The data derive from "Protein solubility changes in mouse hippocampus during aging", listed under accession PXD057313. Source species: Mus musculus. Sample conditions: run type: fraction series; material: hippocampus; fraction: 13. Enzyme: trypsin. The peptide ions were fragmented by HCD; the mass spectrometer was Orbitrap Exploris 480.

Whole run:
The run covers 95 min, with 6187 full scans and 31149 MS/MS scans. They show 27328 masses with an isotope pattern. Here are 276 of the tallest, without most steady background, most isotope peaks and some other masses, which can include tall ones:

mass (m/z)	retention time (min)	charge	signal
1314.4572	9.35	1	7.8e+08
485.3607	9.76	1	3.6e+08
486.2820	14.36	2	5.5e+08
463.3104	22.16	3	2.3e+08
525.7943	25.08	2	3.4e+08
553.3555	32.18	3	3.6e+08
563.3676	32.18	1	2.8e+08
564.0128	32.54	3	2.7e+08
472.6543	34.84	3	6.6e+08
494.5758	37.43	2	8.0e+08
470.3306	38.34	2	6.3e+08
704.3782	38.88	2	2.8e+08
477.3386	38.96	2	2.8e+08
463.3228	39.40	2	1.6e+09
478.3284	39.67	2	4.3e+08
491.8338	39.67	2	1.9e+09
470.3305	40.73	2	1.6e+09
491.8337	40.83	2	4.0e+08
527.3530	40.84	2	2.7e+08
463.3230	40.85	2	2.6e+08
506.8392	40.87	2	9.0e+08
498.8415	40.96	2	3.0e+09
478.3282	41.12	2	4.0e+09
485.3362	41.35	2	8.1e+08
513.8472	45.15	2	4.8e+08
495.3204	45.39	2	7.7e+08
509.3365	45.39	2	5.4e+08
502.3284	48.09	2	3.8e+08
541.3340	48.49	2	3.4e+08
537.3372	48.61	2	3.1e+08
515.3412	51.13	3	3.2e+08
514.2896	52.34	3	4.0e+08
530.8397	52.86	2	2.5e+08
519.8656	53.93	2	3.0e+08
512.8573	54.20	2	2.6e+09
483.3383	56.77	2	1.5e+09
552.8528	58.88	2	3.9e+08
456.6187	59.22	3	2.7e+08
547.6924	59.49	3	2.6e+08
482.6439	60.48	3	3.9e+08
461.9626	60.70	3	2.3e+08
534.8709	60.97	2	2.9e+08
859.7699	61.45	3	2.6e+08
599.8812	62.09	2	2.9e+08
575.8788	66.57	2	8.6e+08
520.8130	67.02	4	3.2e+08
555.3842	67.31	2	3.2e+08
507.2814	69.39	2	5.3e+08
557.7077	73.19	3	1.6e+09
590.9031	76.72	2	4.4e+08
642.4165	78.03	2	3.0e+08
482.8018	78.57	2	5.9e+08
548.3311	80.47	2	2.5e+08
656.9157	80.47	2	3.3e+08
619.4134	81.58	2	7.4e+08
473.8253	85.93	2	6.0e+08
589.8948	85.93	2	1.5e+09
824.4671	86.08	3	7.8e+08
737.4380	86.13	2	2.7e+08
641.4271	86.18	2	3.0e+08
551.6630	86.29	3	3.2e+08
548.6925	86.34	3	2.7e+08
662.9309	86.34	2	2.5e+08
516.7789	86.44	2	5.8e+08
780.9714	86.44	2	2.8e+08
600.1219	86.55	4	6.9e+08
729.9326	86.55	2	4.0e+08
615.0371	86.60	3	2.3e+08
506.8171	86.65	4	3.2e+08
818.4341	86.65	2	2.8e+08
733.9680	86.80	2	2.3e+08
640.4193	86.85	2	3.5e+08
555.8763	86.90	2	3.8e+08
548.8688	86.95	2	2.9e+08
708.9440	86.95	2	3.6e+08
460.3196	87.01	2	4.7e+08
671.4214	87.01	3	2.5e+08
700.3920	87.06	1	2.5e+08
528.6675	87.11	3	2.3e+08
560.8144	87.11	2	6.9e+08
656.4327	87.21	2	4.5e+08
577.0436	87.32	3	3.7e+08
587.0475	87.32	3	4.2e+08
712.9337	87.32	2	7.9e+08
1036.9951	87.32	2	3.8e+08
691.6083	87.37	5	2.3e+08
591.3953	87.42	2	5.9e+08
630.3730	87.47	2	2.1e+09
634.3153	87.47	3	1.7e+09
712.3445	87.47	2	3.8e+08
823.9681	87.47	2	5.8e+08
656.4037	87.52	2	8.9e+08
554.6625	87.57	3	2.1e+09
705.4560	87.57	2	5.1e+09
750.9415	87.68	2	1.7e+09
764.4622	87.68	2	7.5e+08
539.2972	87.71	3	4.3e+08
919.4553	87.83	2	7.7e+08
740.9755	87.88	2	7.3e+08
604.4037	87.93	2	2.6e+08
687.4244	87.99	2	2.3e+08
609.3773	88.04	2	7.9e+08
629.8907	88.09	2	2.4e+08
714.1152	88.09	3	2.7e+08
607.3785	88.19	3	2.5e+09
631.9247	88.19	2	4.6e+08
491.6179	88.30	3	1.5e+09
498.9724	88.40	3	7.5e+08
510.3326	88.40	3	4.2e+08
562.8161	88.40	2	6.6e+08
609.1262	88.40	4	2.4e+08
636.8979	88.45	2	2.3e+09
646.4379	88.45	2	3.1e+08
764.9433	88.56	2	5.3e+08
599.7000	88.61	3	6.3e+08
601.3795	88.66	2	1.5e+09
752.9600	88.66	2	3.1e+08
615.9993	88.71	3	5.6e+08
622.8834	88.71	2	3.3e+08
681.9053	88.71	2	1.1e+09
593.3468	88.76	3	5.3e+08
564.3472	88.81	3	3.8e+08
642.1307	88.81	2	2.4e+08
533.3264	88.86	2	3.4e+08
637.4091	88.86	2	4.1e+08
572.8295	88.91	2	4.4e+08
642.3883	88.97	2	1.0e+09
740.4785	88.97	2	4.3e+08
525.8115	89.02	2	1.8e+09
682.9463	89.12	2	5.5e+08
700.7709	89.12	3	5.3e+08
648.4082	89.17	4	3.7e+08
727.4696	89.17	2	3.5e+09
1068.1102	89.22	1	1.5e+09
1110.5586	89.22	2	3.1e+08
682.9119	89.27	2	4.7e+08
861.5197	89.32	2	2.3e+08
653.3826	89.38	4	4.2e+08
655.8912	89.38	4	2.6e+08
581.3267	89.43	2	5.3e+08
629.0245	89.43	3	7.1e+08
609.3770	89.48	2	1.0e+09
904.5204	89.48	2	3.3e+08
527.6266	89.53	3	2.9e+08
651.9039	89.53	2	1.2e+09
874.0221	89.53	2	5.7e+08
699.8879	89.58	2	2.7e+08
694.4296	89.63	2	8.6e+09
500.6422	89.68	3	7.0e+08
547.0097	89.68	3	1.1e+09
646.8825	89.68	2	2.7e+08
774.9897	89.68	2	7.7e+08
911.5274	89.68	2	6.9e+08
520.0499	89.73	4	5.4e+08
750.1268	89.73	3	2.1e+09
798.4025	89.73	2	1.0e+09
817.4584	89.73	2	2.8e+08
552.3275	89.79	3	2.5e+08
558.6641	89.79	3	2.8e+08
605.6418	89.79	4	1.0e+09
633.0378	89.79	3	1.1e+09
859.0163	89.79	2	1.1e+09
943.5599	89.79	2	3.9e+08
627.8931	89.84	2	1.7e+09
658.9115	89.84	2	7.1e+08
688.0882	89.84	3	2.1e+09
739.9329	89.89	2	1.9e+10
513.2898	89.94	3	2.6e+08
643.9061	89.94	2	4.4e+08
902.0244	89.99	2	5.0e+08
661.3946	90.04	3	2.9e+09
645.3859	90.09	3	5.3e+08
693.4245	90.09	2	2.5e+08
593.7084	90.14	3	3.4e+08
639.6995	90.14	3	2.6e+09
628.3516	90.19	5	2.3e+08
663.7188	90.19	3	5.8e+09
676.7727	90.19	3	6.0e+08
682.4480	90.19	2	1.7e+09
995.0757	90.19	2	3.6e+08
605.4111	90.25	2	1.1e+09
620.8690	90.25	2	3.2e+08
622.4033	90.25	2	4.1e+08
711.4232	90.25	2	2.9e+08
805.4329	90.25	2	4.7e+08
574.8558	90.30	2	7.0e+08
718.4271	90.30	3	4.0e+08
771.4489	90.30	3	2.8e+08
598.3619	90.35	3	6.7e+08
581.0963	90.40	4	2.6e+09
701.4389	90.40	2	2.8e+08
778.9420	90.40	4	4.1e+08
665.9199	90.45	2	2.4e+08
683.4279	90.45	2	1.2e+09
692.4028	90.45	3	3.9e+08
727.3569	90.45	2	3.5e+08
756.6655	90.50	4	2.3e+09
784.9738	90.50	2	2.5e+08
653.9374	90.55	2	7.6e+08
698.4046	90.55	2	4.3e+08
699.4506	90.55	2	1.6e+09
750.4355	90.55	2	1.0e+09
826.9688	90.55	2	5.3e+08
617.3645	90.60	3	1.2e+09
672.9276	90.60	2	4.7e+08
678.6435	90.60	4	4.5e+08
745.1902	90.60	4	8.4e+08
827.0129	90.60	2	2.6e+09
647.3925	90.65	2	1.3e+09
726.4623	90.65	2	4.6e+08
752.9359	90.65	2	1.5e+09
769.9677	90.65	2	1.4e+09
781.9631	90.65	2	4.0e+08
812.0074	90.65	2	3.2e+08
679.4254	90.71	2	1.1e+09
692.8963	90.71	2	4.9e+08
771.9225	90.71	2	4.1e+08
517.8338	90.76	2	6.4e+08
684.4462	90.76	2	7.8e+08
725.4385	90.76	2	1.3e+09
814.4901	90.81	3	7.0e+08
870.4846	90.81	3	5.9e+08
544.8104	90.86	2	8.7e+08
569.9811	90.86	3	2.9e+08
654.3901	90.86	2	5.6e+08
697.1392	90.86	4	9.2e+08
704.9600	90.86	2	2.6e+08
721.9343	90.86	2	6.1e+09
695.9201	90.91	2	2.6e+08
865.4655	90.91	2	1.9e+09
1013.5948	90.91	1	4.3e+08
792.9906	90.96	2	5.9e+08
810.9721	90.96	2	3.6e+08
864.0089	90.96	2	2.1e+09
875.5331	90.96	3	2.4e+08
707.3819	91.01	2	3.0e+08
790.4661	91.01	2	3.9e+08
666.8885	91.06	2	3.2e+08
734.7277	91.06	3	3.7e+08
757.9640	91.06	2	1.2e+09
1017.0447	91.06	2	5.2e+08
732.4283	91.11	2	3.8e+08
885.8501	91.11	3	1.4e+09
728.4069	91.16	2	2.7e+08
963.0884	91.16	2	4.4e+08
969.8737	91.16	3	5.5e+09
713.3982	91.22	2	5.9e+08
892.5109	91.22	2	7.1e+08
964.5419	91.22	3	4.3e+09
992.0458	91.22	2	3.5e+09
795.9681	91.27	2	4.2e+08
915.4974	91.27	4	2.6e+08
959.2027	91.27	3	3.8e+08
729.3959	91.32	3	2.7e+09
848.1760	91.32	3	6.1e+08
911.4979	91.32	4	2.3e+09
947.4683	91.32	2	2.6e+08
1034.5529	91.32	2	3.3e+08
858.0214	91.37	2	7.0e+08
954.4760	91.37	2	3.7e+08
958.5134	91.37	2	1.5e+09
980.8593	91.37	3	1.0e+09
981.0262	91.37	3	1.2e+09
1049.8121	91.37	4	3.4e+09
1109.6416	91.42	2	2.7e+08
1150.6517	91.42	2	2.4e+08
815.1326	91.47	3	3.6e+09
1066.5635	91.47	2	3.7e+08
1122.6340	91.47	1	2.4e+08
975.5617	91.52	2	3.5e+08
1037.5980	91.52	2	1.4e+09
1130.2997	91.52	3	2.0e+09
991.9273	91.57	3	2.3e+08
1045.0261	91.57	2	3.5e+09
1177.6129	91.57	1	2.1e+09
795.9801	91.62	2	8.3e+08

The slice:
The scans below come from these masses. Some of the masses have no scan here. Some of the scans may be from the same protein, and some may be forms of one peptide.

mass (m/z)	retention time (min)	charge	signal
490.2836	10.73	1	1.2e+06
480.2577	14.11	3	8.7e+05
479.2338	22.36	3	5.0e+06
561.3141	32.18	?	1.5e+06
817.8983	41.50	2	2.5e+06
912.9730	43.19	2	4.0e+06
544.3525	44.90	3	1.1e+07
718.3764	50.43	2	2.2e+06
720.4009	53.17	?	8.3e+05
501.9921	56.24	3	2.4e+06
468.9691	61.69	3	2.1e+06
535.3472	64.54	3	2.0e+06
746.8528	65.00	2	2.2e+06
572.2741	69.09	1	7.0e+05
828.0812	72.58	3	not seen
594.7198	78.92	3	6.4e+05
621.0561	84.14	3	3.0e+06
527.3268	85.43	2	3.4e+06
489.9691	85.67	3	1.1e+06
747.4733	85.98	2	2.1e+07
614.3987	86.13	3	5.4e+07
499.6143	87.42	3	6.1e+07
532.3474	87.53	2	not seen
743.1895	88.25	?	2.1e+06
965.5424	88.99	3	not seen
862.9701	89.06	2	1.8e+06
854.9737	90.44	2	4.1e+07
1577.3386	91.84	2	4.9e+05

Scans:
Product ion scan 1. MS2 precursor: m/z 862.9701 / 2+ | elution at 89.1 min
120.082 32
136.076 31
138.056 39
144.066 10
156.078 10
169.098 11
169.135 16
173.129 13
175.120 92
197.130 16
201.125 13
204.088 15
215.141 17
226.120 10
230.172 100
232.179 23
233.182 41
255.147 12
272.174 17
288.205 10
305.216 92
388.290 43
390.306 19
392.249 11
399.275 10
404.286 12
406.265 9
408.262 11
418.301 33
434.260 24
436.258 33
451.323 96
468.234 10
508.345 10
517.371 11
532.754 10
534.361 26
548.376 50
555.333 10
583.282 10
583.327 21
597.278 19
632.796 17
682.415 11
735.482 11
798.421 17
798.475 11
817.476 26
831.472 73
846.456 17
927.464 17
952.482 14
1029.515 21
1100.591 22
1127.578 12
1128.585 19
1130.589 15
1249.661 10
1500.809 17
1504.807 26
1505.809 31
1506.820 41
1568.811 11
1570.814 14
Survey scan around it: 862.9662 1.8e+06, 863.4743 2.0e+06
Matches:
1. (+304.21)-MFSQETVM(+15.99)K(+304.21) | 99%
Protein: Adipocyte plasma membrane-associated protein (Apmap, Q9D7N9)
Annotation: [(451.323, "y1"), (798.475, "y4"), (436.258, "b1"), (583.327, "b2"), (798.421, "b4"), (927.464, "b5"), (1127.578, "b7"), (534.361, "y2-CH4SO"), (408.262, "a1"), (555.333, "a2"), (120.082, "imm. F"), (305.216, "whole tag")]

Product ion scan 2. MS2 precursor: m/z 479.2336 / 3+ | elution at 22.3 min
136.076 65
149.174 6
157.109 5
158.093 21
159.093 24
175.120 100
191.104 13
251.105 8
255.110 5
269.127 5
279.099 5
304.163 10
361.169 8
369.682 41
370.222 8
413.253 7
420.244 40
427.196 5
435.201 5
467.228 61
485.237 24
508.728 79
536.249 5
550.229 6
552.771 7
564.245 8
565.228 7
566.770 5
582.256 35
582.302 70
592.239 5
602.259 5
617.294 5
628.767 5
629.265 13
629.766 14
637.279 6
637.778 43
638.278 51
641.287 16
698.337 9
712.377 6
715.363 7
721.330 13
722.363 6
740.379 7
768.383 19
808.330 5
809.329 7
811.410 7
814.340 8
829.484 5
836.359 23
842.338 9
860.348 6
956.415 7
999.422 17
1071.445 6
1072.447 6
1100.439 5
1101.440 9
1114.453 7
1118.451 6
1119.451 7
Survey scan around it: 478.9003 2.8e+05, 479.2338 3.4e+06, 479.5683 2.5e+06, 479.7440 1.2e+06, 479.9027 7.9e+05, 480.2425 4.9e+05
Matches:
1. (+304.21)-DYDRDYER | 99%
Protein: Tight junction protein 2 (Tjp2, Q9Z0U1)
Annotation: [(175.120, "y1"), (304.163, "y2"), (467.228, "y3"), (582.256, "y4"), (369.682, "y5^2"), (427.196, "y6^2"), (508.728, "y7^2"), (420.244, "b1"), (698.337, "b3"), (485.237, "b5^2"), (566.770, "b6^2"), (157.109, "y1-H2O"), (158.093, "y1-NH3"), (564.245, "y4-H2O"), (565.228, "y4-NH3"), (721.330, "y5-NH3"), (361.169, "y5-NH3^2"), (836.359, "y6-NH3"), (999.422, "y7-NH3"), (251.105, "YD-CO internal"), (279.099, "YD internal"), (435.201, "YDR internal"), (550.229, "YDRD internal"), (136.076, "imm. Y")]

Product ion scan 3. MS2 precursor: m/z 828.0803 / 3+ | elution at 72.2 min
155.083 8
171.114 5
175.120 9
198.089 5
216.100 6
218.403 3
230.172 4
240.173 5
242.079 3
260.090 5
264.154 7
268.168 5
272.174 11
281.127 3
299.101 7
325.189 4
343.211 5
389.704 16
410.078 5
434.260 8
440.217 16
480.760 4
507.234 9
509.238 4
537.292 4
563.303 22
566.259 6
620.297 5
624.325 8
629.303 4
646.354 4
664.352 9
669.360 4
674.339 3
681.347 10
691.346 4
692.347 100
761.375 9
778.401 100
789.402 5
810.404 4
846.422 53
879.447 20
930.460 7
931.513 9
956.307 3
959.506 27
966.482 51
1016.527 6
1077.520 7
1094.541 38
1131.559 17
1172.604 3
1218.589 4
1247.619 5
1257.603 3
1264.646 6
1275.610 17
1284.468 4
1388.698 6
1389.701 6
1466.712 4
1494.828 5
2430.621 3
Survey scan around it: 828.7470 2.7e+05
Matches:
1. (+304.21)-EEEPGLGDSGIQSTPGSGHAPR | 99%
Protein: Palmitoyltransferase ZDHHC5 (Zdhhc5, Q8VDZ4)
Annotation: [(175.120, "y1"), (272.174, "y2"), (343.211, "y3"), (537.292, "y5"), (624.325, "y6"), (681.347, "y7"), (778.401, "y8"), (389.704, "y8^2"), (879.447, "y9"), (966.482, "y10"), (1094.541, "y11"), (1264.646, "y13"), (1466.712, "y15"), (434.260, "b1"), (563.303, "b2"), (692.347, "b3"), (789.402, "b4"), (846.422, "b5"), (959.506, "b6"), (1016.527, "b7"), (1131.559, "b8"), (1218.589, "b9"), (1275.610, "b10"), (1388.698, "b11"), (761.375, "y8-NH3"), (1077.520, "y11-NH3"), (1247.619, "y13-NH3"), (810.404, "y17-NH3^2"), (674.339, "b3-H2O"), (1257.603, "b10-H2O"), (664.352, "a3"), (931.513, "a6"), (155.083, "PG internal"), (171.114, "GL internal"), (198.089, "QS-H2O internal"), (216.100, "QS internal"), (242.079, "GDS-H2O internal"), (260.090, "GDS internal"), (268.168, "PGL internal"), (325.189, "PGLG internal"), (440.217, "PGLGD internal"), (507.234, "PGSGHA internal"), (1389.701, "b11+i")]

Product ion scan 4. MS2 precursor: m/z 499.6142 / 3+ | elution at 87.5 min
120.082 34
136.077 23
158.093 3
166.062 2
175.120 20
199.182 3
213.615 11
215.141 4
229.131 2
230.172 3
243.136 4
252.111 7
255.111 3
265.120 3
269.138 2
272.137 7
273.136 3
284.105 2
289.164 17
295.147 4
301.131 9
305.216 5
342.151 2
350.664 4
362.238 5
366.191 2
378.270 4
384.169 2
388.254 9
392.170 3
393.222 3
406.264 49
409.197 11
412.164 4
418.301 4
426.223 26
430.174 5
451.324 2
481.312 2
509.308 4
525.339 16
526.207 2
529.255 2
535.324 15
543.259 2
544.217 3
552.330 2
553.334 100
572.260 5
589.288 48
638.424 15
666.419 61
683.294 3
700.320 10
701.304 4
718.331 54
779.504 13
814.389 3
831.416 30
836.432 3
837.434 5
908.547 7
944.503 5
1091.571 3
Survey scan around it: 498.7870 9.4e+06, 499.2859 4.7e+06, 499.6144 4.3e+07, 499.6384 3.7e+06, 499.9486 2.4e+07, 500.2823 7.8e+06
Matches:
1. (+304.21)-TFLLEYHNR | 99%
Protein: Sorting nexin-6 (Snx6, Q6P8X1)
Annotation: [(175.120, "y1"), (289.164, "y2"), (426.223, "y3"), (213.615, "y3^2"), (589.288, "y4"), (295.147, "y4^2"), (718.331, "y5"), (831.416, "y6"), (944.503, "y7"), (1091.571, "y8"), (406.264, "b1"), (553.334, "b2"), (666.419, "b3"), (779.504, "b4"), (908.547, "b5"), (158.093, "y1-NH3"), (272.137, "y2-NH3"), (409.197, "y3-NH3"), (572.260, "y4-NH3"), (700.320, "y5-H2O"), (701.304, "y5-NH3"), (350.664, "y5-H2O^2"), (814.389, "y6-NH3"), (535.324, "b2-H2O"), (378.270, "a1"), (525.339, "a2"), (638.424, "a3"), (215.141, "LE-CO internal"), (243.136, "LE internal"), (252.111, "HN internal"), (273.136, "YH-CO internal"), (301.131, "YH internal"), (412.164, "EYH-H2O internal"), (430.174, "EYH internal"), (543.259, "LEYH internal"), (544.217, "EYHN internal"), (120.082, "imm. F"), (136.077, "imm. Y"), (305.216, "whole tag")]

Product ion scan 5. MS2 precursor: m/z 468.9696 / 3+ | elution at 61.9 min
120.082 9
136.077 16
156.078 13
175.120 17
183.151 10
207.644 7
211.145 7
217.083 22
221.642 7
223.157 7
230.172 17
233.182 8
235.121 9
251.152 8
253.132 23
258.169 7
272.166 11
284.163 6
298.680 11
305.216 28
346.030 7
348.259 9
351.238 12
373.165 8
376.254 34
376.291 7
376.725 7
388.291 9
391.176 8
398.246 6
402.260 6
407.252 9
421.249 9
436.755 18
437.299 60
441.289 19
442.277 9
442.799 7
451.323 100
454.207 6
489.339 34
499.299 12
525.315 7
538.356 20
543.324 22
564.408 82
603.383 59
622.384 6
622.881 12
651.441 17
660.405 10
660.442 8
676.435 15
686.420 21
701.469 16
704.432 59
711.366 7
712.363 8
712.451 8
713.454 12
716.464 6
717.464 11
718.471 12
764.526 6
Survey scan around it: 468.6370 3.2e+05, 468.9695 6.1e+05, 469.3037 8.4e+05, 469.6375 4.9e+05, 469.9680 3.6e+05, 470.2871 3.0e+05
Matches:
1. (+304.21)-ALNTHLK(+304.21) | 90%
2. (+304.21)-ALQSHLK(+304.21) | 5%
The fragments do not clearly separate these candidates.
Protein: tRNA pseudouridine synthase-like 1 (Pusl1, A2ADA5)
Annotation under the best match: [(451.323, "y1"), (564.408, "y2"), (701.469, "y3"), (351.238, "y3^2"), (376.254, "b1"), (489.339, "b2"), (603.383, "b3"), (704.432, "b4"), (421.249, "b5^2"), (686.420, "b4-H2O"), (348.259, "a1"), (676.435, "a4"), (223.157, "HL-CO internal"), (251.152, "HL internal"), (305.216, "whole tag")]

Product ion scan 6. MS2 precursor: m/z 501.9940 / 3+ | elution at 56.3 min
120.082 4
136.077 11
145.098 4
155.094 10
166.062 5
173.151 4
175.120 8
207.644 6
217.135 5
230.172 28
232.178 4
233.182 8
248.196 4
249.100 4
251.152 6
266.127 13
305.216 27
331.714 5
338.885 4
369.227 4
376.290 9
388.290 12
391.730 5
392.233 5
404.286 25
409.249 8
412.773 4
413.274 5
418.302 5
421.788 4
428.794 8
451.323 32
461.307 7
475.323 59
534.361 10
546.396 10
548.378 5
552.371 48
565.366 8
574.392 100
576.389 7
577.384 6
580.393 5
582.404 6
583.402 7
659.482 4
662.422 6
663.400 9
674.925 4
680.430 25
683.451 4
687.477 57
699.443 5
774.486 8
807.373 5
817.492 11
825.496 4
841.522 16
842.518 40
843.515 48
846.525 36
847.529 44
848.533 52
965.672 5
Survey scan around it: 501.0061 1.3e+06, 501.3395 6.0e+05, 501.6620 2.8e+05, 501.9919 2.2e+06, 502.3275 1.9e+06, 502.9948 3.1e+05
Matches:
1. (+304.21)-VAVIHQTK(+304.21) | 99%
Protein: Elongation factor-like GTPase 1 (Efl1, Q8C0D5)
Annotation: [(451.323, "y1"), (552.371, "y2"), (680.430, "y3"), (817.492, "y4"), (409.249, "y4^2"), (404.286, "b1"), (475.323, "b2"), (574.392, "b3"), (687.477, "b4"), (412.773, "b5^2"), (534.361, "y2-H2O"), (662.422, "y3-H2O"), (663.400, "y3-NH3"), (331.714, "y3-H2O^2"), (376.290, "a1"), (546.396, "a3"), (659.482, "a4"), (251.152, "IH internal"), (266.127, "HQ internal"), (305.216, "whole tag"), (413.274, "b5^2+i")]

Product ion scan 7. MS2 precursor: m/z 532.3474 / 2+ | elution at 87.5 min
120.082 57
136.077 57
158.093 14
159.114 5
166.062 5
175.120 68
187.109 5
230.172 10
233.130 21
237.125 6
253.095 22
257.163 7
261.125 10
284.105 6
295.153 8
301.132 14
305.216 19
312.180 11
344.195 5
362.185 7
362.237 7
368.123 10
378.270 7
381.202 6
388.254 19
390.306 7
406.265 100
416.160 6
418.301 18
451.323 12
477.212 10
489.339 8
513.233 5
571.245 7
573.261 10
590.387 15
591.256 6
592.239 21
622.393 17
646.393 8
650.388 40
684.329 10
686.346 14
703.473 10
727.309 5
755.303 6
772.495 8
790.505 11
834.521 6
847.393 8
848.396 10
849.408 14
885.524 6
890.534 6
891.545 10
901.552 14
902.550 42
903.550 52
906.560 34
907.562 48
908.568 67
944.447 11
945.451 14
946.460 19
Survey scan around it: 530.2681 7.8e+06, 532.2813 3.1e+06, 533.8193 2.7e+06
Matches:
1. (+304.21)-LATLSVR | 98%
Protein: Elongation factor-like GTPase 1 (Efl1, Q8C0D5)
Annotation: [(175.120, "y1"), (646.393, "y6"), (418.301, "b1"), (489.339, "b2"), (590.387, "b3"), (703.473, "b4"), (790.505, "b5"), (158.093, "y1-NH3"), (257.163, "y2-NH3"), (344.195, "y3-NH3"), (772.495, "b5-H2O"), (390.306, "a1"), (305.216, "whole tag")]

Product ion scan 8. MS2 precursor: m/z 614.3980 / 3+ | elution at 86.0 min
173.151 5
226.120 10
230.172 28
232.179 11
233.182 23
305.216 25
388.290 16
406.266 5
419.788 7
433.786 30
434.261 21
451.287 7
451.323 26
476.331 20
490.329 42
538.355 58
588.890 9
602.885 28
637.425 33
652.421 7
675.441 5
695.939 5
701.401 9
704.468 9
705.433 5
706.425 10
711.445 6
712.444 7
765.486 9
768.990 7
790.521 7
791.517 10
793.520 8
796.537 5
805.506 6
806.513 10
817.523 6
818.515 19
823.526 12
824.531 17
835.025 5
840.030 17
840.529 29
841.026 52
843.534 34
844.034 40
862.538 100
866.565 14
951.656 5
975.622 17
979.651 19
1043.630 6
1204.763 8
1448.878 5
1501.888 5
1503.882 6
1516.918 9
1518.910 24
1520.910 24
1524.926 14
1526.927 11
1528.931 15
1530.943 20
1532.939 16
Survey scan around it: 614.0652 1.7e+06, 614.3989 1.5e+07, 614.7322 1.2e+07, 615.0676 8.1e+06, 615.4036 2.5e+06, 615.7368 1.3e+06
Matches:
1. (+304.21)-EK(+304.21)LPQVSK(+304.21) | 99%
Protein: Actin-like protein 6B (Actl6b, Q99MR0)
Annotation: [(451.323, "y1"), (538.355, "y2"), (637.425, "y3"), (765.486, "y4"), (862.538, "y5"), (975.622, "y6"), (704.468, "y7^2"), (434.261, "b1"), (866.565, "b2"), (433.786, "b2^2"), (979.651, "b3"), (490.329, "b3^2"), (1204.763, "b5"), (602.885, "b5^2"), (652.421, "b6^2"), (695.939, "b7^2"), (406.266, "a1"), (951.656, "a3"), (226.120, "PQ internal"), (305.216, "whole tag")]

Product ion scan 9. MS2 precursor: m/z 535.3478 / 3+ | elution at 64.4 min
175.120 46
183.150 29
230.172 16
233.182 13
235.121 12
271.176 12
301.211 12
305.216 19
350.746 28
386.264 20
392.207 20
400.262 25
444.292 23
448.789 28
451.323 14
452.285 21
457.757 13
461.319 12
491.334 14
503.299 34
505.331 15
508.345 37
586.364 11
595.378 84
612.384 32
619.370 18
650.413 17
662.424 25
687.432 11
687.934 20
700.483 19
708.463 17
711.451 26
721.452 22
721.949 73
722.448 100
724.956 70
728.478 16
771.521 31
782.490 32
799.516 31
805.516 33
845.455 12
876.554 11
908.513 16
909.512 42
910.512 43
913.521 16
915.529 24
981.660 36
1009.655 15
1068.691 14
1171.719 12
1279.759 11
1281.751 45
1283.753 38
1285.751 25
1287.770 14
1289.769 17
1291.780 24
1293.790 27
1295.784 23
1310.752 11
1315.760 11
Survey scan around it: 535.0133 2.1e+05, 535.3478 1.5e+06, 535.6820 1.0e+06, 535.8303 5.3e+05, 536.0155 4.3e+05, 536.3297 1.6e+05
Matches:
1. (+304.21)-RPAVAPLSGK(+304.21) | 99%
Protein: [F-actin]-monooxygenase MICAL3 (Mical3, Q8CJ19)
Annotation: [(451.323, "y1"), (508.345, "y2"), (595.378, "y3"), (708.463, "y4"), (805.516, "y5"), (876.554, "y6"), (461.319, "b1"), (728.478, "b4"), (799.516, "b5"), (400.262, "b5^2"), (448.789, "b6^2"), (1009.655, "b7"), (505.331, "b7^2"), (271.176, "b2-NH3^2"), (612.384, "b3-NH3"), (711.451, "b4-NH3"), (782.490, "b5-NH3"), (700.483, "a4"), (771.521, "a5"), (981.660, "a7"), (305.216, "whole tag")]

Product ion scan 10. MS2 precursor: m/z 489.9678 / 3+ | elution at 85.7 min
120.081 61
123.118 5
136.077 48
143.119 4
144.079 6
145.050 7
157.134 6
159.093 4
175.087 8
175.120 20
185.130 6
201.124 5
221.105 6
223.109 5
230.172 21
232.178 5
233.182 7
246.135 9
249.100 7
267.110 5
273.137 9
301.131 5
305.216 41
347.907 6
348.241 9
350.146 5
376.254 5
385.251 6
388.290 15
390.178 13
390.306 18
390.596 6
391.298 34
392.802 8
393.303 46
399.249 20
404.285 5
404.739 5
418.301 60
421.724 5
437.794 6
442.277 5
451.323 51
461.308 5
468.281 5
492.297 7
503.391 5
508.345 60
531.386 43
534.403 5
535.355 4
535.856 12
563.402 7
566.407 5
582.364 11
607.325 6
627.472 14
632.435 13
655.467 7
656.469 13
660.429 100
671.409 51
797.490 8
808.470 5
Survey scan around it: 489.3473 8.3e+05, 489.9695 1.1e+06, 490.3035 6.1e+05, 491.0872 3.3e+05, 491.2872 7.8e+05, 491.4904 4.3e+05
Matches:
1. (+304.21)-LLEHYGK(+304.21) | 50%
2. (+304.21)-LIEHYGK(+304.21) | 50%
Mass alone cannot separate the I and L versions.
Protein: GPN-loop GTPase 2 (Gpn2, Q8VEJ1) (or a close relative)
Annotation under the best match: [(451.323, "y1"), (508.345, "y2"), (671.409, "y3"), (808.470, "y4"), (404.739, "y4^2"), (418.301, "b1"), (531.386, "b2"), (660.429, "b3"), (797.490, "b4"), (399.249, "b4^2"), (390.306, "a1"), (503.391, "a2"), (632.435, "a3"), (249.100, "EH-H2O internal"), (267.110, "EH internal"), (273.137, "HY-CO internal"), (301.131, "HY internal"), (136.077, "imm. Y"), (305.216, "whole tag")]

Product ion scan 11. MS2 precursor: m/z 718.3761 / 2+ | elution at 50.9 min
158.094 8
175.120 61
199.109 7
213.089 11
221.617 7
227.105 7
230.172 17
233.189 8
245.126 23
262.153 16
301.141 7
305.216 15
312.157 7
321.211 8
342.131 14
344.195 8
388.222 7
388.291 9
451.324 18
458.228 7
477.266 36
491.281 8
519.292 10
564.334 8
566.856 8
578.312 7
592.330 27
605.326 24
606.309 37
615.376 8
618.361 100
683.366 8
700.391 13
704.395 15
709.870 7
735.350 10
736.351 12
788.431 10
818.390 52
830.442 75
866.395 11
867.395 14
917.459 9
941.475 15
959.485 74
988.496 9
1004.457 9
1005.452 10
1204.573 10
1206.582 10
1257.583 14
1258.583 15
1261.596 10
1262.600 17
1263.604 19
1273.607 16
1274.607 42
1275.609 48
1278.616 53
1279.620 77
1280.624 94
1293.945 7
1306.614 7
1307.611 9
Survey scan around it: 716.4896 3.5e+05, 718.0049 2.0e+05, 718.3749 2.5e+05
Matches:
1. (+304.21)-GDEPDVASVSR | 99%
Protein: Elongation factor-like GTPase 1 (Efl1, Q8C0D5)
Annotation: [(175.120, "y1"), (262.153, "y2"), (519.292, "y5"), (618.361, "y6"), (830.442, "y8"), (959.485, "y9"), (477.266, "b2"), (606.309, "b3"), (818.390, "b5"), (917.459, "b6"), (988.496, "b7"), (158.094, "y1-NH3"), (245.126, "y2-NH3"), (344.195, "y3-NH3"), (941.475, "y9-H2O"), (578.312, "a3"), (199.109, "EP-CO internal"), (213.089, "PD internal"), (227.105, "EP internal"), (312.157, "PDV internal"), (342.131, "DEP internal"), (305.216, "whole tag")]

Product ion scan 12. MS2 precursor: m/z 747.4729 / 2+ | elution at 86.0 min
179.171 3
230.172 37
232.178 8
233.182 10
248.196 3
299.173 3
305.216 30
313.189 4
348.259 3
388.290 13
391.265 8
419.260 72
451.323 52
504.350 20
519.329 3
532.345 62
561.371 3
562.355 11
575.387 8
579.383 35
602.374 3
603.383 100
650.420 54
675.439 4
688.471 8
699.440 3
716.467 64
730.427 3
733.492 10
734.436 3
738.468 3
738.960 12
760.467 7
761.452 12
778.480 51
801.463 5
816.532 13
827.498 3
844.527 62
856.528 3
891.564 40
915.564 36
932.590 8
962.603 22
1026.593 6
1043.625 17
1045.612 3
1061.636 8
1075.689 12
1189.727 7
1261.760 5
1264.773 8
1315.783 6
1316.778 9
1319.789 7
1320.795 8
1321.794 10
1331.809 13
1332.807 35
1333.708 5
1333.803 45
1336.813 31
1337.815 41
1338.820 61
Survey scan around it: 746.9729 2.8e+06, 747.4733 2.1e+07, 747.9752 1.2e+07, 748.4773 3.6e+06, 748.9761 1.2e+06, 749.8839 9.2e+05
Matches:
1. (+304.21)-NLALQAQK(+304.21) | 99%
Protein: Tumor necrosis factor alpha-induced protein 8-like protein 3 (Tnfaip8l3, Q3TBL6)
Annotation: [(451.323, "y1"), (579.383, "y2"), (650.420, "y3"), (778.480, "y4"), (891.564, "y5"), (962.603, "y6"), (1075.689, "y7"), (419.260, "b1"), (532.345, "b2"), (603.383, "b3"), (716.467, "b4"), (844.527, "b5"), (915.564, "b6"), (1043.625, "b7"), (561.371, "y2-H2O"), (562.355, "y2-NH3"), (760.467, "y4-H2O"), (761.452, "y4-NH3"), (699.440, "b4-NH3"), (827.498, "b5-NH3"), (1026.593, "b7-NH3"), (391.265, "a1"), (504.350, "a2"), (575.387, "a3"), (688.471, "a4"), (816.532, "a5"), (738.468, "precursor-H2O^2"), (738.960, "precursor-NH3^2"), (313.189, "ALQ internal"), (305.216, "whole tag")]

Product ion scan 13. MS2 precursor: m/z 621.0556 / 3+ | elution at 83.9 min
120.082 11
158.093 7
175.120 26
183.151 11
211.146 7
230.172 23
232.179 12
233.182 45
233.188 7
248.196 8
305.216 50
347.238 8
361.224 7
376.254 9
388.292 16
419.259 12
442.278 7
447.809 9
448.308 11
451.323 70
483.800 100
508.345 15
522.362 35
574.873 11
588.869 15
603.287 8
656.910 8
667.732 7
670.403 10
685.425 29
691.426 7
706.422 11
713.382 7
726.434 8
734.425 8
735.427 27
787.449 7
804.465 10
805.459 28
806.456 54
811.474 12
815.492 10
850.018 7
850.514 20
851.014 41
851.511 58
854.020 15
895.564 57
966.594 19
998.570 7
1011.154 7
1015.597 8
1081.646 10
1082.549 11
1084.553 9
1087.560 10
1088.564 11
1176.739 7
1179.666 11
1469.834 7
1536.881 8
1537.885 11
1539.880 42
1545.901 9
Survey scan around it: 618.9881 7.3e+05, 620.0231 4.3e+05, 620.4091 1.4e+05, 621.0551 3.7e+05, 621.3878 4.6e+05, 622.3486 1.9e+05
Matches:
1. (+304.21)-NK(+304.21)DPLYAK(+304.21) | 95%
Protein: Chromodomain-helicase-DNA-binding protein 5 (Chd5, A2A8L1)
Annotation: [(451.323, "y1"), (522.362, "y2"), (685.425, "y3"), (895.564, "y5"), (419.259, "b1"), (966.594, "b3"), (483.800, "b3^2"), (1176.739, "b5"), (588.869, "b5^2"), (670.403, "b6^2"), (305.216, "whole tag")]

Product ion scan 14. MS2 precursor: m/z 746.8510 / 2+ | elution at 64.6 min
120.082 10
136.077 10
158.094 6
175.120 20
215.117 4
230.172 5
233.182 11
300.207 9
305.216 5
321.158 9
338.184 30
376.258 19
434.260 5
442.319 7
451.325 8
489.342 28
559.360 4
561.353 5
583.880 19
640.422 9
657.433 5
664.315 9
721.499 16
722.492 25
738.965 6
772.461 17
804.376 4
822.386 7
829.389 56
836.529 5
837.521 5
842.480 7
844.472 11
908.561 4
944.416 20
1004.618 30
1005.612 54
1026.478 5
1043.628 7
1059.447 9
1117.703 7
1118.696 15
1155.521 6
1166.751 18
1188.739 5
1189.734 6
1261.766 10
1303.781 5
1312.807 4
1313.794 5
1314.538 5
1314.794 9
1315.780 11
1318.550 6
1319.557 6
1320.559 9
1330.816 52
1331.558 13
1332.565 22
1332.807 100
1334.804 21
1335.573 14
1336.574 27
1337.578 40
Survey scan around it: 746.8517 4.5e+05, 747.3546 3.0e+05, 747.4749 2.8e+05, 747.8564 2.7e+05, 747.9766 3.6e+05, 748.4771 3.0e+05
Matches:
1. (+304.21)-EDDGTFGEYR | 99%
Protein: Isoform 3 of Neuronal cell adhesion molecule (Nrcam, Q810U4-3)
Annotation: [(175.120, "y1"), (338.184, "y2"), (829.389, "y7"), (944.416, "y8"), (1059.447, "y9"), (434.260, "b1"), (664.315, "b3"), (822.386, "b5"), (1026.478, "b7"), (1155.521, "b8"), (158.094, "y1-NH3"), (321.158, "y2-NH3"), (804.376, "b5-H2O"), (120.082, "imm. F"), (136.077, "imm. Y"), (305.216, "whole tag")]

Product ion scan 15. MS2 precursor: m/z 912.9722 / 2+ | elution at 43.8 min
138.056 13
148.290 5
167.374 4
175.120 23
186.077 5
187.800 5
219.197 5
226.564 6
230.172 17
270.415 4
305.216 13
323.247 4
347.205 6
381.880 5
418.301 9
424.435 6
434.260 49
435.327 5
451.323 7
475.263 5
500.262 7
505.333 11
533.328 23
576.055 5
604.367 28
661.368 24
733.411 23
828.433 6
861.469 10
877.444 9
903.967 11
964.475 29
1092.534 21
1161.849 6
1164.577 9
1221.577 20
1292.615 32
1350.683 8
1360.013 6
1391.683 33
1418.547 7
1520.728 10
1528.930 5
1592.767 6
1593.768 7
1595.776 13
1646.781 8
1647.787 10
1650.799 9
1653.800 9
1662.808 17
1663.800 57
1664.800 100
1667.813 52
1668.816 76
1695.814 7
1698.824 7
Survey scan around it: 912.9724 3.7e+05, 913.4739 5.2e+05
Matches:
1. (+304.21)-EVAEQSSESVQTAR | 99%
Protein: Epsin-2 (Epn2, Q8CHU3)
Annotation: [(175.120, "y1"), (347.205, "y3"), (475.263, "y4"), (661.368, "y6"), (877.444, "y8"), (964.475, "y9"), (1092.534, "y10"), (1221.577, "y11"), (1292.615, "y12"), (1391.683, "y13"), (434.260, "b1"), (533.328, "b2"), (604.367, "b3"), (733.411, "b4"), (861.469, "b5"), (1164.577, "b8"), (1350.683, "b10"), (505.333, "a2"), (903.967, "precursor-H2O^2"), (305.216, "whole tag")]

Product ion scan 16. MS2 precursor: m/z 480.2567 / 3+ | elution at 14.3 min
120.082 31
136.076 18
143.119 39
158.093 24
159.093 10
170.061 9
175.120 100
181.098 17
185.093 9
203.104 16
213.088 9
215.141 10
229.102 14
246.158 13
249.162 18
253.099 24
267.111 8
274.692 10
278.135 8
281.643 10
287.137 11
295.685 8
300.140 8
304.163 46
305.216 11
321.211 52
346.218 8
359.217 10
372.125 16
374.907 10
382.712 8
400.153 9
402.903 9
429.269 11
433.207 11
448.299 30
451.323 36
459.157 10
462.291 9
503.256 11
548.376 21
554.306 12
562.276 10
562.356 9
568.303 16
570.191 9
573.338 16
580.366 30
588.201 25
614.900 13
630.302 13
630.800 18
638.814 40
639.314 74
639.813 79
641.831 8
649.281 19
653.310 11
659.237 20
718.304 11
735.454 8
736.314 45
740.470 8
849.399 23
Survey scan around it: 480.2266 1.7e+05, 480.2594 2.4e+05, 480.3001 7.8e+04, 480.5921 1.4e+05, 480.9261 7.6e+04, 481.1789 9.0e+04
Matches:
1. (+304.21)-ERISSEEER | 99%
Protein: MICOS complex subunit Mic19 (Chchd3, Q9CRB9)
Annotation: [(175.120, "y1"), (304.163, "y2"), (433.207, "y3"), (649.281, "y5"), (736.314, "y6"), (849.399, "y7"), (503.256, "y8^2"), (295.685, "b2^2"), (568.303, "b7^2"), (158.093, "y1-NH3"), (287.137, "y2-NH3"), (718.304, "y6-H2O"), (573.338, "b2-NH3"), (305.216, "whole tag")]

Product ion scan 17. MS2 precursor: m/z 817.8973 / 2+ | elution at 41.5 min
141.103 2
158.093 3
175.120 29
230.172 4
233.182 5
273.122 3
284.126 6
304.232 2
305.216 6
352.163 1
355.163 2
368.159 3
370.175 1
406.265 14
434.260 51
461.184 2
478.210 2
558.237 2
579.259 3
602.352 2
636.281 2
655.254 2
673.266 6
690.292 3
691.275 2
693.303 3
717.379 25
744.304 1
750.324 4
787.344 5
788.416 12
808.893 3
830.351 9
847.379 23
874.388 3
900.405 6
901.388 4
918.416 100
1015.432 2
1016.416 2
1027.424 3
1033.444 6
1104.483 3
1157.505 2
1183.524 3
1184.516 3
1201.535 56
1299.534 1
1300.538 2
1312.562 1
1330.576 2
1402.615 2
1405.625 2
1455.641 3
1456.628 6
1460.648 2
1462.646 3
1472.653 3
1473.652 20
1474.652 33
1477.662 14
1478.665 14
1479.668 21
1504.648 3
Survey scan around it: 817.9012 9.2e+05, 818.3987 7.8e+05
Matches:
1. (+304.21)-EPADAPGGGTGMDR | 99%
Protein: Scaffold attachment factor B1 (Safb, D3YXK2)
Annotation: [(175.120, "y1"), (478.210, "y4"), (579.259, "y5"), (636.281, "y6"), (693.303, "y7"), (750.324, "y8"), (847.379, "y9"), (918.416, "y10"), (1033.444, "y11"), (1104.483, "y12"), (1201.535, "y13"), (434.260, "b1"), (602.352, "b3"), (717.379, "b4"), (788.416, "b5"), (158.093, "y1-NH3"), (273.122, "y2-NH3"), (461.184, "y4-NH3"), (830.351, "y9-NH3"), (900.405, "y10-H2O"), (901.388, "y10-NH3"), (1015.432, "y11-H2O"), (1016.416, "y11-NH3"), (1183.524, "y13-H2O"), (1184.516, "y13-NH3"), (406.265, "a1"), (808.893, "precursor-H2O^2"), (284.126, "PAD internal"), (355.163, "PADA internal"), (370.175, "PGGGT internal"), (305.216, "whole tag")]

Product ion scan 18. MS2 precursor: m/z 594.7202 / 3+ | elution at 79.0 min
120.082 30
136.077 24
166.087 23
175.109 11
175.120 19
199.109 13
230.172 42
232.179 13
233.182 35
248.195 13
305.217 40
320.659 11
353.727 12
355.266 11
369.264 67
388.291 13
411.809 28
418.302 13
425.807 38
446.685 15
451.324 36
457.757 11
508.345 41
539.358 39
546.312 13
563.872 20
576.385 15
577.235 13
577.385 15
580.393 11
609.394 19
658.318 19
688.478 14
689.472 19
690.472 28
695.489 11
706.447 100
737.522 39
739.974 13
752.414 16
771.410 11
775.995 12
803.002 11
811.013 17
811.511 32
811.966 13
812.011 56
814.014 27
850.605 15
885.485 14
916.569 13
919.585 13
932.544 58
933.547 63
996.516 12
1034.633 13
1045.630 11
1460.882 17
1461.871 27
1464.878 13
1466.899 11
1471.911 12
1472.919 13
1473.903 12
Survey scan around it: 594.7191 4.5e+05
Matches:
1. (+304.21)-K(+304.21)IPEPTGK(+304.21) | 98%
Protein: Katanin-interacting protein (Katnip, Q8C753)
Annotation: [(451.324, "y1"), (508.345, "y2"), (609.394, "y3"), (706.447, "y4"), (353.727, "y4^2"), (932.544, "y6"), (1045.630, "y7"), (737.522, "b1"), (369.264, "b1^2"), (850.605, "b2"), (425.807, "b2^2"), (305.217, "whole tag"), (933.547, "y6+i")]

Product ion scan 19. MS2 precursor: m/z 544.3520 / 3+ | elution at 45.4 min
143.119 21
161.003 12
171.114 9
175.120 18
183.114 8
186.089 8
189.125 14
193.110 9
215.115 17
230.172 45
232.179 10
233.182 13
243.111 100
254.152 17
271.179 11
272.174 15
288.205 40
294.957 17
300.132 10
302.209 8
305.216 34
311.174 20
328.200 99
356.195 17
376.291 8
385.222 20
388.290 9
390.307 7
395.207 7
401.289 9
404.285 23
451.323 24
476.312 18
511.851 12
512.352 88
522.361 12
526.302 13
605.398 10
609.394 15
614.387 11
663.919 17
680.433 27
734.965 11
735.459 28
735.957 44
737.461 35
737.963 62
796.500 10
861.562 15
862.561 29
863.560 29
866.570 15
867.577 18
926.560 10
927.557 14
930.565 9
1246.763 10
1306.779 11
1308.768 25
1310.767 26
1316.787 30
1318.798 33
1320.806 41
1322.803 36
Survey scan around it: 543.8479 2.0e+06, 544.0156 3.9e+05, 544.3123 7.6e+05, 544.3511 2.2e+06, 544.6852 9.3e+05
Matches:
1. (+304.21)-VK(+304.21)DASAK(+304.21) | 90%
Protein: Sorting nexin-6 (Snx6, Q6P8X1)
Annotation: [(451.323, "y1"), (522.361, "y2"), (609.394, "y3"), (680.433, "y4"), (614.387, "y6^2"), (404.285, "b1"), (476.312, "b3^2"), (376.291, "a1"), (305.216, "whole tag")]

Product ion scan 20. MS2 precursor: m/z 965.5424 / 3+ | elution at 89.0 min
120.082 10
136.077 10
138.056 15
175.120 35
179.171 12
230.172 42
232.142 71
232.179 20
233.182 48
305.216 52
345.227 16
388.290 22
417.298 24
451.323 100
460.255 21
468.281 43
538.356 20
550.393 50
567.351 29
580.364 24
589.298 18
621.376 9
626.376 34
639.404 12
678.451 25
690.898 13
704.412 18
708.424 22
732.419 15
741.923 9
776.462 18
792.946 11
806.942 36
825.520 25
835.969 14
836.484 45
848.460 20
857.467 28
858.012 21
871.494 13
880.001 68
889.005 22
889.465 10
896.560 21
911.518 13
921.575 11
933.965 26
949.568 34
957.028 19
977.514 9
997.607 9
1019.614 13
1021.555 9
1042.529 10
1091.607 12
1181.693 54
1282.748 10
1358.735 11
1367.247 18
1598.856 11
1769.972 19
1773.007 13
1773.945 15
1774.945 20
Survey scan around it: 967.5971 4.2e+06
Matches:
1. (+304.21)-YVHK(+304.21)DETMTPSTAFQVK(+304.21) | 99%
Protein: Contactin-1 (Cntn1, P12960)
Annotation: [(451.323, "y1"), (550.393, "y2"), (678.451, "y3"), (825.520, "y4"), (896.560, "y5"), (997.607, "y6"), (1181.693, "y8"), (1282.748, "y9"), (468.281, "b1"), (567.351, "b2"), (704.412, "b3"), (626.376, "b5^2"), (690.898, "b6^2"), (806.942, "b8^2"), (857.467, "b9^2"), (732.419, "b7-H2O^2"), (848.460, "b9-H2O^2"), (120.082, "imm. F"), (136.077, "imm. Y"), (305.216, "whole tag")]

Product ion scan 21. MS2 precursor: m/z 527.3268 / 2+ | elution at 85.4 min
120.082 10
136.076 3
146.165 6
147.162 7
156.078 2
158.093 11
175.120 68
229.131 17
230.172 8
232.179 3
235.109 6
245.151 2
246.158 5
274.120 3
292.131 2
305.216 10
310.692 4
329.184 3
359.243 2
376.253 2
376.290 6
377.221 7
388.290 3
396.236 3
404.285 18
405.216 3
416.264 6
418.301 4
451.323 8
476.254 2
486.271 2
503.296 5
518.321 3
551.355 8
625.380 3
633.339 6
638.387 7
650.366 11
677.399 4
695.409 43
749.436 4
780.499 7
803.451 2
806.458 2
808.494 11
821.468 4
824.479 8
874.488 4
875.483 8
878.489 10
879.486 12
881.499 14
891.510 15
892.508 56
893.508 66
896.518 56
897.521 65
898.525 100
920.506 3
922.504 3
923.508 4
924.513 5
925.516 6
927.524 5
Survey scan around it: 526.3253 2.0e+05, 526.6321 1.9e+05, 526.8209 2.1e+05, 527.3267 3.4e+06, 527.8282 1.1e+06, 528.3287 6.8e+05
Matches:
1. (+304.21)-VFSGIAR | 98%
Protein: Elongation factor-like GTPase 1 (Efl1, Q8C0D5)
Annotation: [(175.120, "y1"), (246.158, "y2"), (359.243, "y3"), (416.264, "y4"), (503.296, "y5"), (650.366, "y6"), (404.285, "b1"), (551.355, "b2"), (638.387, "b3"), (695.409, "b4"), (808.494, "b5"), (158.093, "y1-NH3"), (229.131, "y2-NH3"), (486.271, "y5-NH3"), (633.339, "y6-NH3"), (677.399, "b4-H2O"), (376.290, "a1"), (780.499, "a5"), (518.321, "precursor-H2O^2"), (274.120, "FSG-H2O internal"), (292.131, "FSG internal"), (329.184, "SGIA internal"), (405.216, "FSGI internal"), (120.082, "imm. F"), (305.216, "whole tag")]

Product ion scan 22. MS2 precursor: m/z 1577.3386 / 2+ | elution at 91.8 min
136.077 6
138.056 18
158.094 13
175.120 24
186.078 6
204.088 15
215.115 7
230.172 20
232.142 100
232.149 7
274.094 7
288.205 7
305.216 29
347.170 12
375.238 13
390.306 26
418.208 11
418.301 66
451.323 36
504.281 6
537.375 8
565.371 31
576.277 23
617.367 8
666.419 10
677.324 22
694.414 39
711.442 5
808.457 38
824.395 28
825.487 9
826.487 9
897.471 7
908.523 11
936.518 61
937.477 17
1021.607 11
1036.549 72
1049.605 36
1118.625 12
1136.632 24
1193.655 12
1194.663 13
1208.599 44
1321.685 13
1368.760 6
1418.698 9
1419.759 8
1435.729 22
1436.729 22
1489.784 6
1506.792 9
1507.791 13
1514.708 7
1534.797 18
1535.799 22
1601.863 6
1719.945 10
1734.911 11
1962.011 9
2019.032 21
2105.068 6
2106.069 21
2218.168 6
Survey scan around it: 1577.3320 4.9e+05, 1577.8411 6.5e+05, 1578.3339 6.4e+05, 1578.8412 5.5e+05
Matches:
1. (+304.21)-LFENQLSGPESIVNIGDVLFTGTADGR | 99%
Protein: Adipocyte plasma membrane-associated protein (Apmap, Q9D7N9)
Annotation: [(175.120, "y1"), (232.142, "y2"), (347.170, "y3"), (418.208, "y4"), (576.277, "y6"), (677.324, "y7"), (824.395, "y8"), (937.477, "y9"), (1036.549, "y10"), (1208.599, "y12"), (1321.685, "y13"), (1435.729, "y14"), (1534.797, "y15"), (1734.911, "y17"), (2105.068, "y21"), (2218.168, "y22"), (418.301, "b1"), (565.371, "b2"), (694.414, "b3"), (808.457, "b4"), (936.518, "b5"), (1049.605, "b6"), (1136.632, "b7"), (1193.655, "b8"), (1419.759, "b10"), (1506.792, "b11"), (158.094, "y1-NH3"), (215.115, "y2-NH3"), (1418.698, "y14-NH3"), (1118.625, "b7-H2O"), (1601.863, "b12-H2O"), (390.306, "a1"), (537.375, "a2"), (666.419, "a3"), (908.523, "a5"), (1021.607, "a6"), (305.216, "whole tag"), (1194.663, "b8+i"), (1436.729, "y14+i"), (1507.791, "b11+i"), (1535.799, "y15+i")]

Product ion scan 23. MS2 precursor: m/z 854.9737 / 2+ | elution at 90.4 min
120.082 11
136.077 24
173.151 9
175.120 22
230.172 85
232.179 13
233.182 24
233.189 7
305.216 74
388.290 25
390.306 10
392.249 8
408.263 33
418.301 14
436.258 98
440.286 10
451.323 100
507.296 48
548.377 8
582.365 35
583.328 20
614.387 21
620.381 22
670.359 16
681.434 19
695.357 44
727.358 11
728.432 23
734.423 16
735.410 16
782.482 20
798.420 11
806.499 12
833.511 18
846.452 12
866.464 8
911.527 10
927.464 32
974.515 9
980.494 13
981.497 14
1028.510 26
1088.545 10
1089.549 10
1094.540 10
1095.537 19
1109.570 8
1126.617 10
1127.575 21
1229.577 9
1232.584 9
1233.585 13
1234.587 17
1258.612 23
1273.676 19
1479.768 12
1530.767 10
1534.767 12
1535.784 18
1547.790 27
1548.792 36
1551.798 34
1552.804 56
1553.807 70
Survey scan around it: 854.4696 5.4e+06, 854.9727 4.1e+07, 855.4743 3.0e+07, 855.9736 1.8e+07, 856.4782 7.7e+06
Relative to scan 1, this peptide measures about 15.99 Da lighter. Shared peaks include that scan's b1, b2, b4, b5, b7 and y1. Shifted by that mass: scan 1's y4 to 782.482.
Matches:
1. (+304.21)-MFSQETVMK(+304.21) | 99%
Protein: Adipocyte plasma membrane-associated protein (Apmap, Q9D7N9)
Annotation: [(451.323, "y1"), (582.365, "y2"), (681.434, "y3"), (782.482, "y4"), (911.527, "y5"), (1126.617, "y7"), (1273.676, "y8"), (436.258, "b1"), (583.328, "b2"), (670.359, "b3"), (798.420, "b4"), (927.464, "b5"), (1028.510, "b6"), (1127.575, "b7"), (1258.612, "b8"), (1109.570, "b7-H2O"), (408.263, "a1"), (846.452, "precursor-NH3^2"), (120.082, "imm. F"), (305.216, "whole tag")]

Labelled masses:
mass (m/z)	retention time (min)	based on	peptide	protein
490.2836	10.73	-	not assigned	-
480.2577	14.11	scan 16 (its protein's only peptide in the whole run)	(+304.21)-ERISSEEER	Chchd3 (rests on one peptide)
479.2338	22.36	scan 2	(+304.21)-DYDRDYER	Tjp2
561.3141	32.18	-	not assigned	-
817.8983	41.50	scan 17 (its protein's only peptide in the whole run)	(+304.21)-EPADAPGGGTGMDR	Safb (rests on one peptide)
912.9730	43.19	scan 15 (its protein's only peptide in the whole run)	(+304.21)-EVAEQSSESVQTAR	Epn2 (rests on one peptide)
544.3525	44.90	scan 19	(+304.21)-VK(+304.21)DASAK(+304.21)	Snx6
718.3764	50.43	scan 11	(+304.21)-GDEPDVASVSR	Efl1
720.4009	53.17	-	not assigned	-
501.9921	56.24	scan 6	(+304.21)-VAVIHQTK(+304.21)	Efl1
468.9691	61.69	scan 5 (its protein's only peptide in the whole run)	(+304.21)-ALNTHLK(+304.21)	Pusl1 (rests on one peptide)
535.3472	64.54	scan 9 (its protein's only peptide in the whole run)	(+304.21)-RPAVAPLSGK(+304.21)	Mical3 (rests on one peptide)
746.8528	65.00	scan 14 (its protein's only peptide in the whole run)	(+304.21)-EDDGTFGEYR	Nrcam (rests on one peptide)
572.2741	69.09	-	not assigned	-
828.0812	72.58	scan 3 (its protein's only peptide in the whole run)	(+304.21)-EEEPGLGDSGIQSTPGSGHAPR	Zdhhc5 (rests on one peptide)
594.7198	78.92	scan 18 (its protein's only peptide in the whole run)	(+304.21)-K(+304.21)IPEPTGK(+304.21)	Katnip (rests on one peptide)
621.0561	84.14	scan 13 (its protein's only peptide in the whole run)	(+304.21)-NK(+304.21)DPLYAK(+304.21)	Chd5 (rests on one peptide)
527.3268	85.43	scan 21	(+304.21)-VFSGIAR	Efl1
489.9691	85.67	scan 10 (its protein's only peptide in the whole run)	(+304.21)-LLEHYGK(+304.21) (I or L uncertain)	Gpn2 (or a close relative) (rests on one peptide)
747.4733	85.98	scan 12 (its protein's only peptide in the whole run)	(+304.21)-NLALQAQK(+304.21)	Tnfaip8l3 (rests on one peptide)
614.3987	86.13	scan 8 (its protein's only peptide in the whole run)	(+304.21)-EK(+304.21)LPQVSK(+304.21)	Actl6b (rests on one peptide)
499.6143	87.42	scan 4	(+304.21)-TFLLEYHNR	Snx6
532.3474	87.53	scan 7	(+304.21)-LATLSVR	Efl1
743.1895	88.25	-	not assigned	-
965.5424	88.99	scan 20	(+304.21)-YVHK(+304.21)DETMTPSTAFQVK(+304.21)	Cntn1
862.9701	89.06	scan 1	(+304.21)-MFSQETVM(+15.99)K(+304.21)	Apmap
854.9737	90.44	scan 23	(+304.21)-MFSQETVMK(+304.21)	Apmap
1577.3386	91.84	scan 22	(+304.21)-LFENQLSGPESIVNIGDVLFTGTADGR	Apmap

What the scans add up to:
- Scans 1, 22 and 23: 2 peptides of Adipocyte plasma membrane-associated protein (Apmap, Q9D7N9). These scans cover residues 93-119 and 347-355 of its 415 residues.
- Scans 4 and 19: 2 peptides of Sorting nexin-6 (Snx6, Q6P8X1). These scans cover residues 215-230 of its 406 residues.
- Scans 6, 7, 11 and 21: 4 peptides of Elongation factor-like GTPase 1 (Efl1, Q8C0D5). These scans cover residues 482-492, 511-517, 715-722 and 748-754 of its 1127 residues.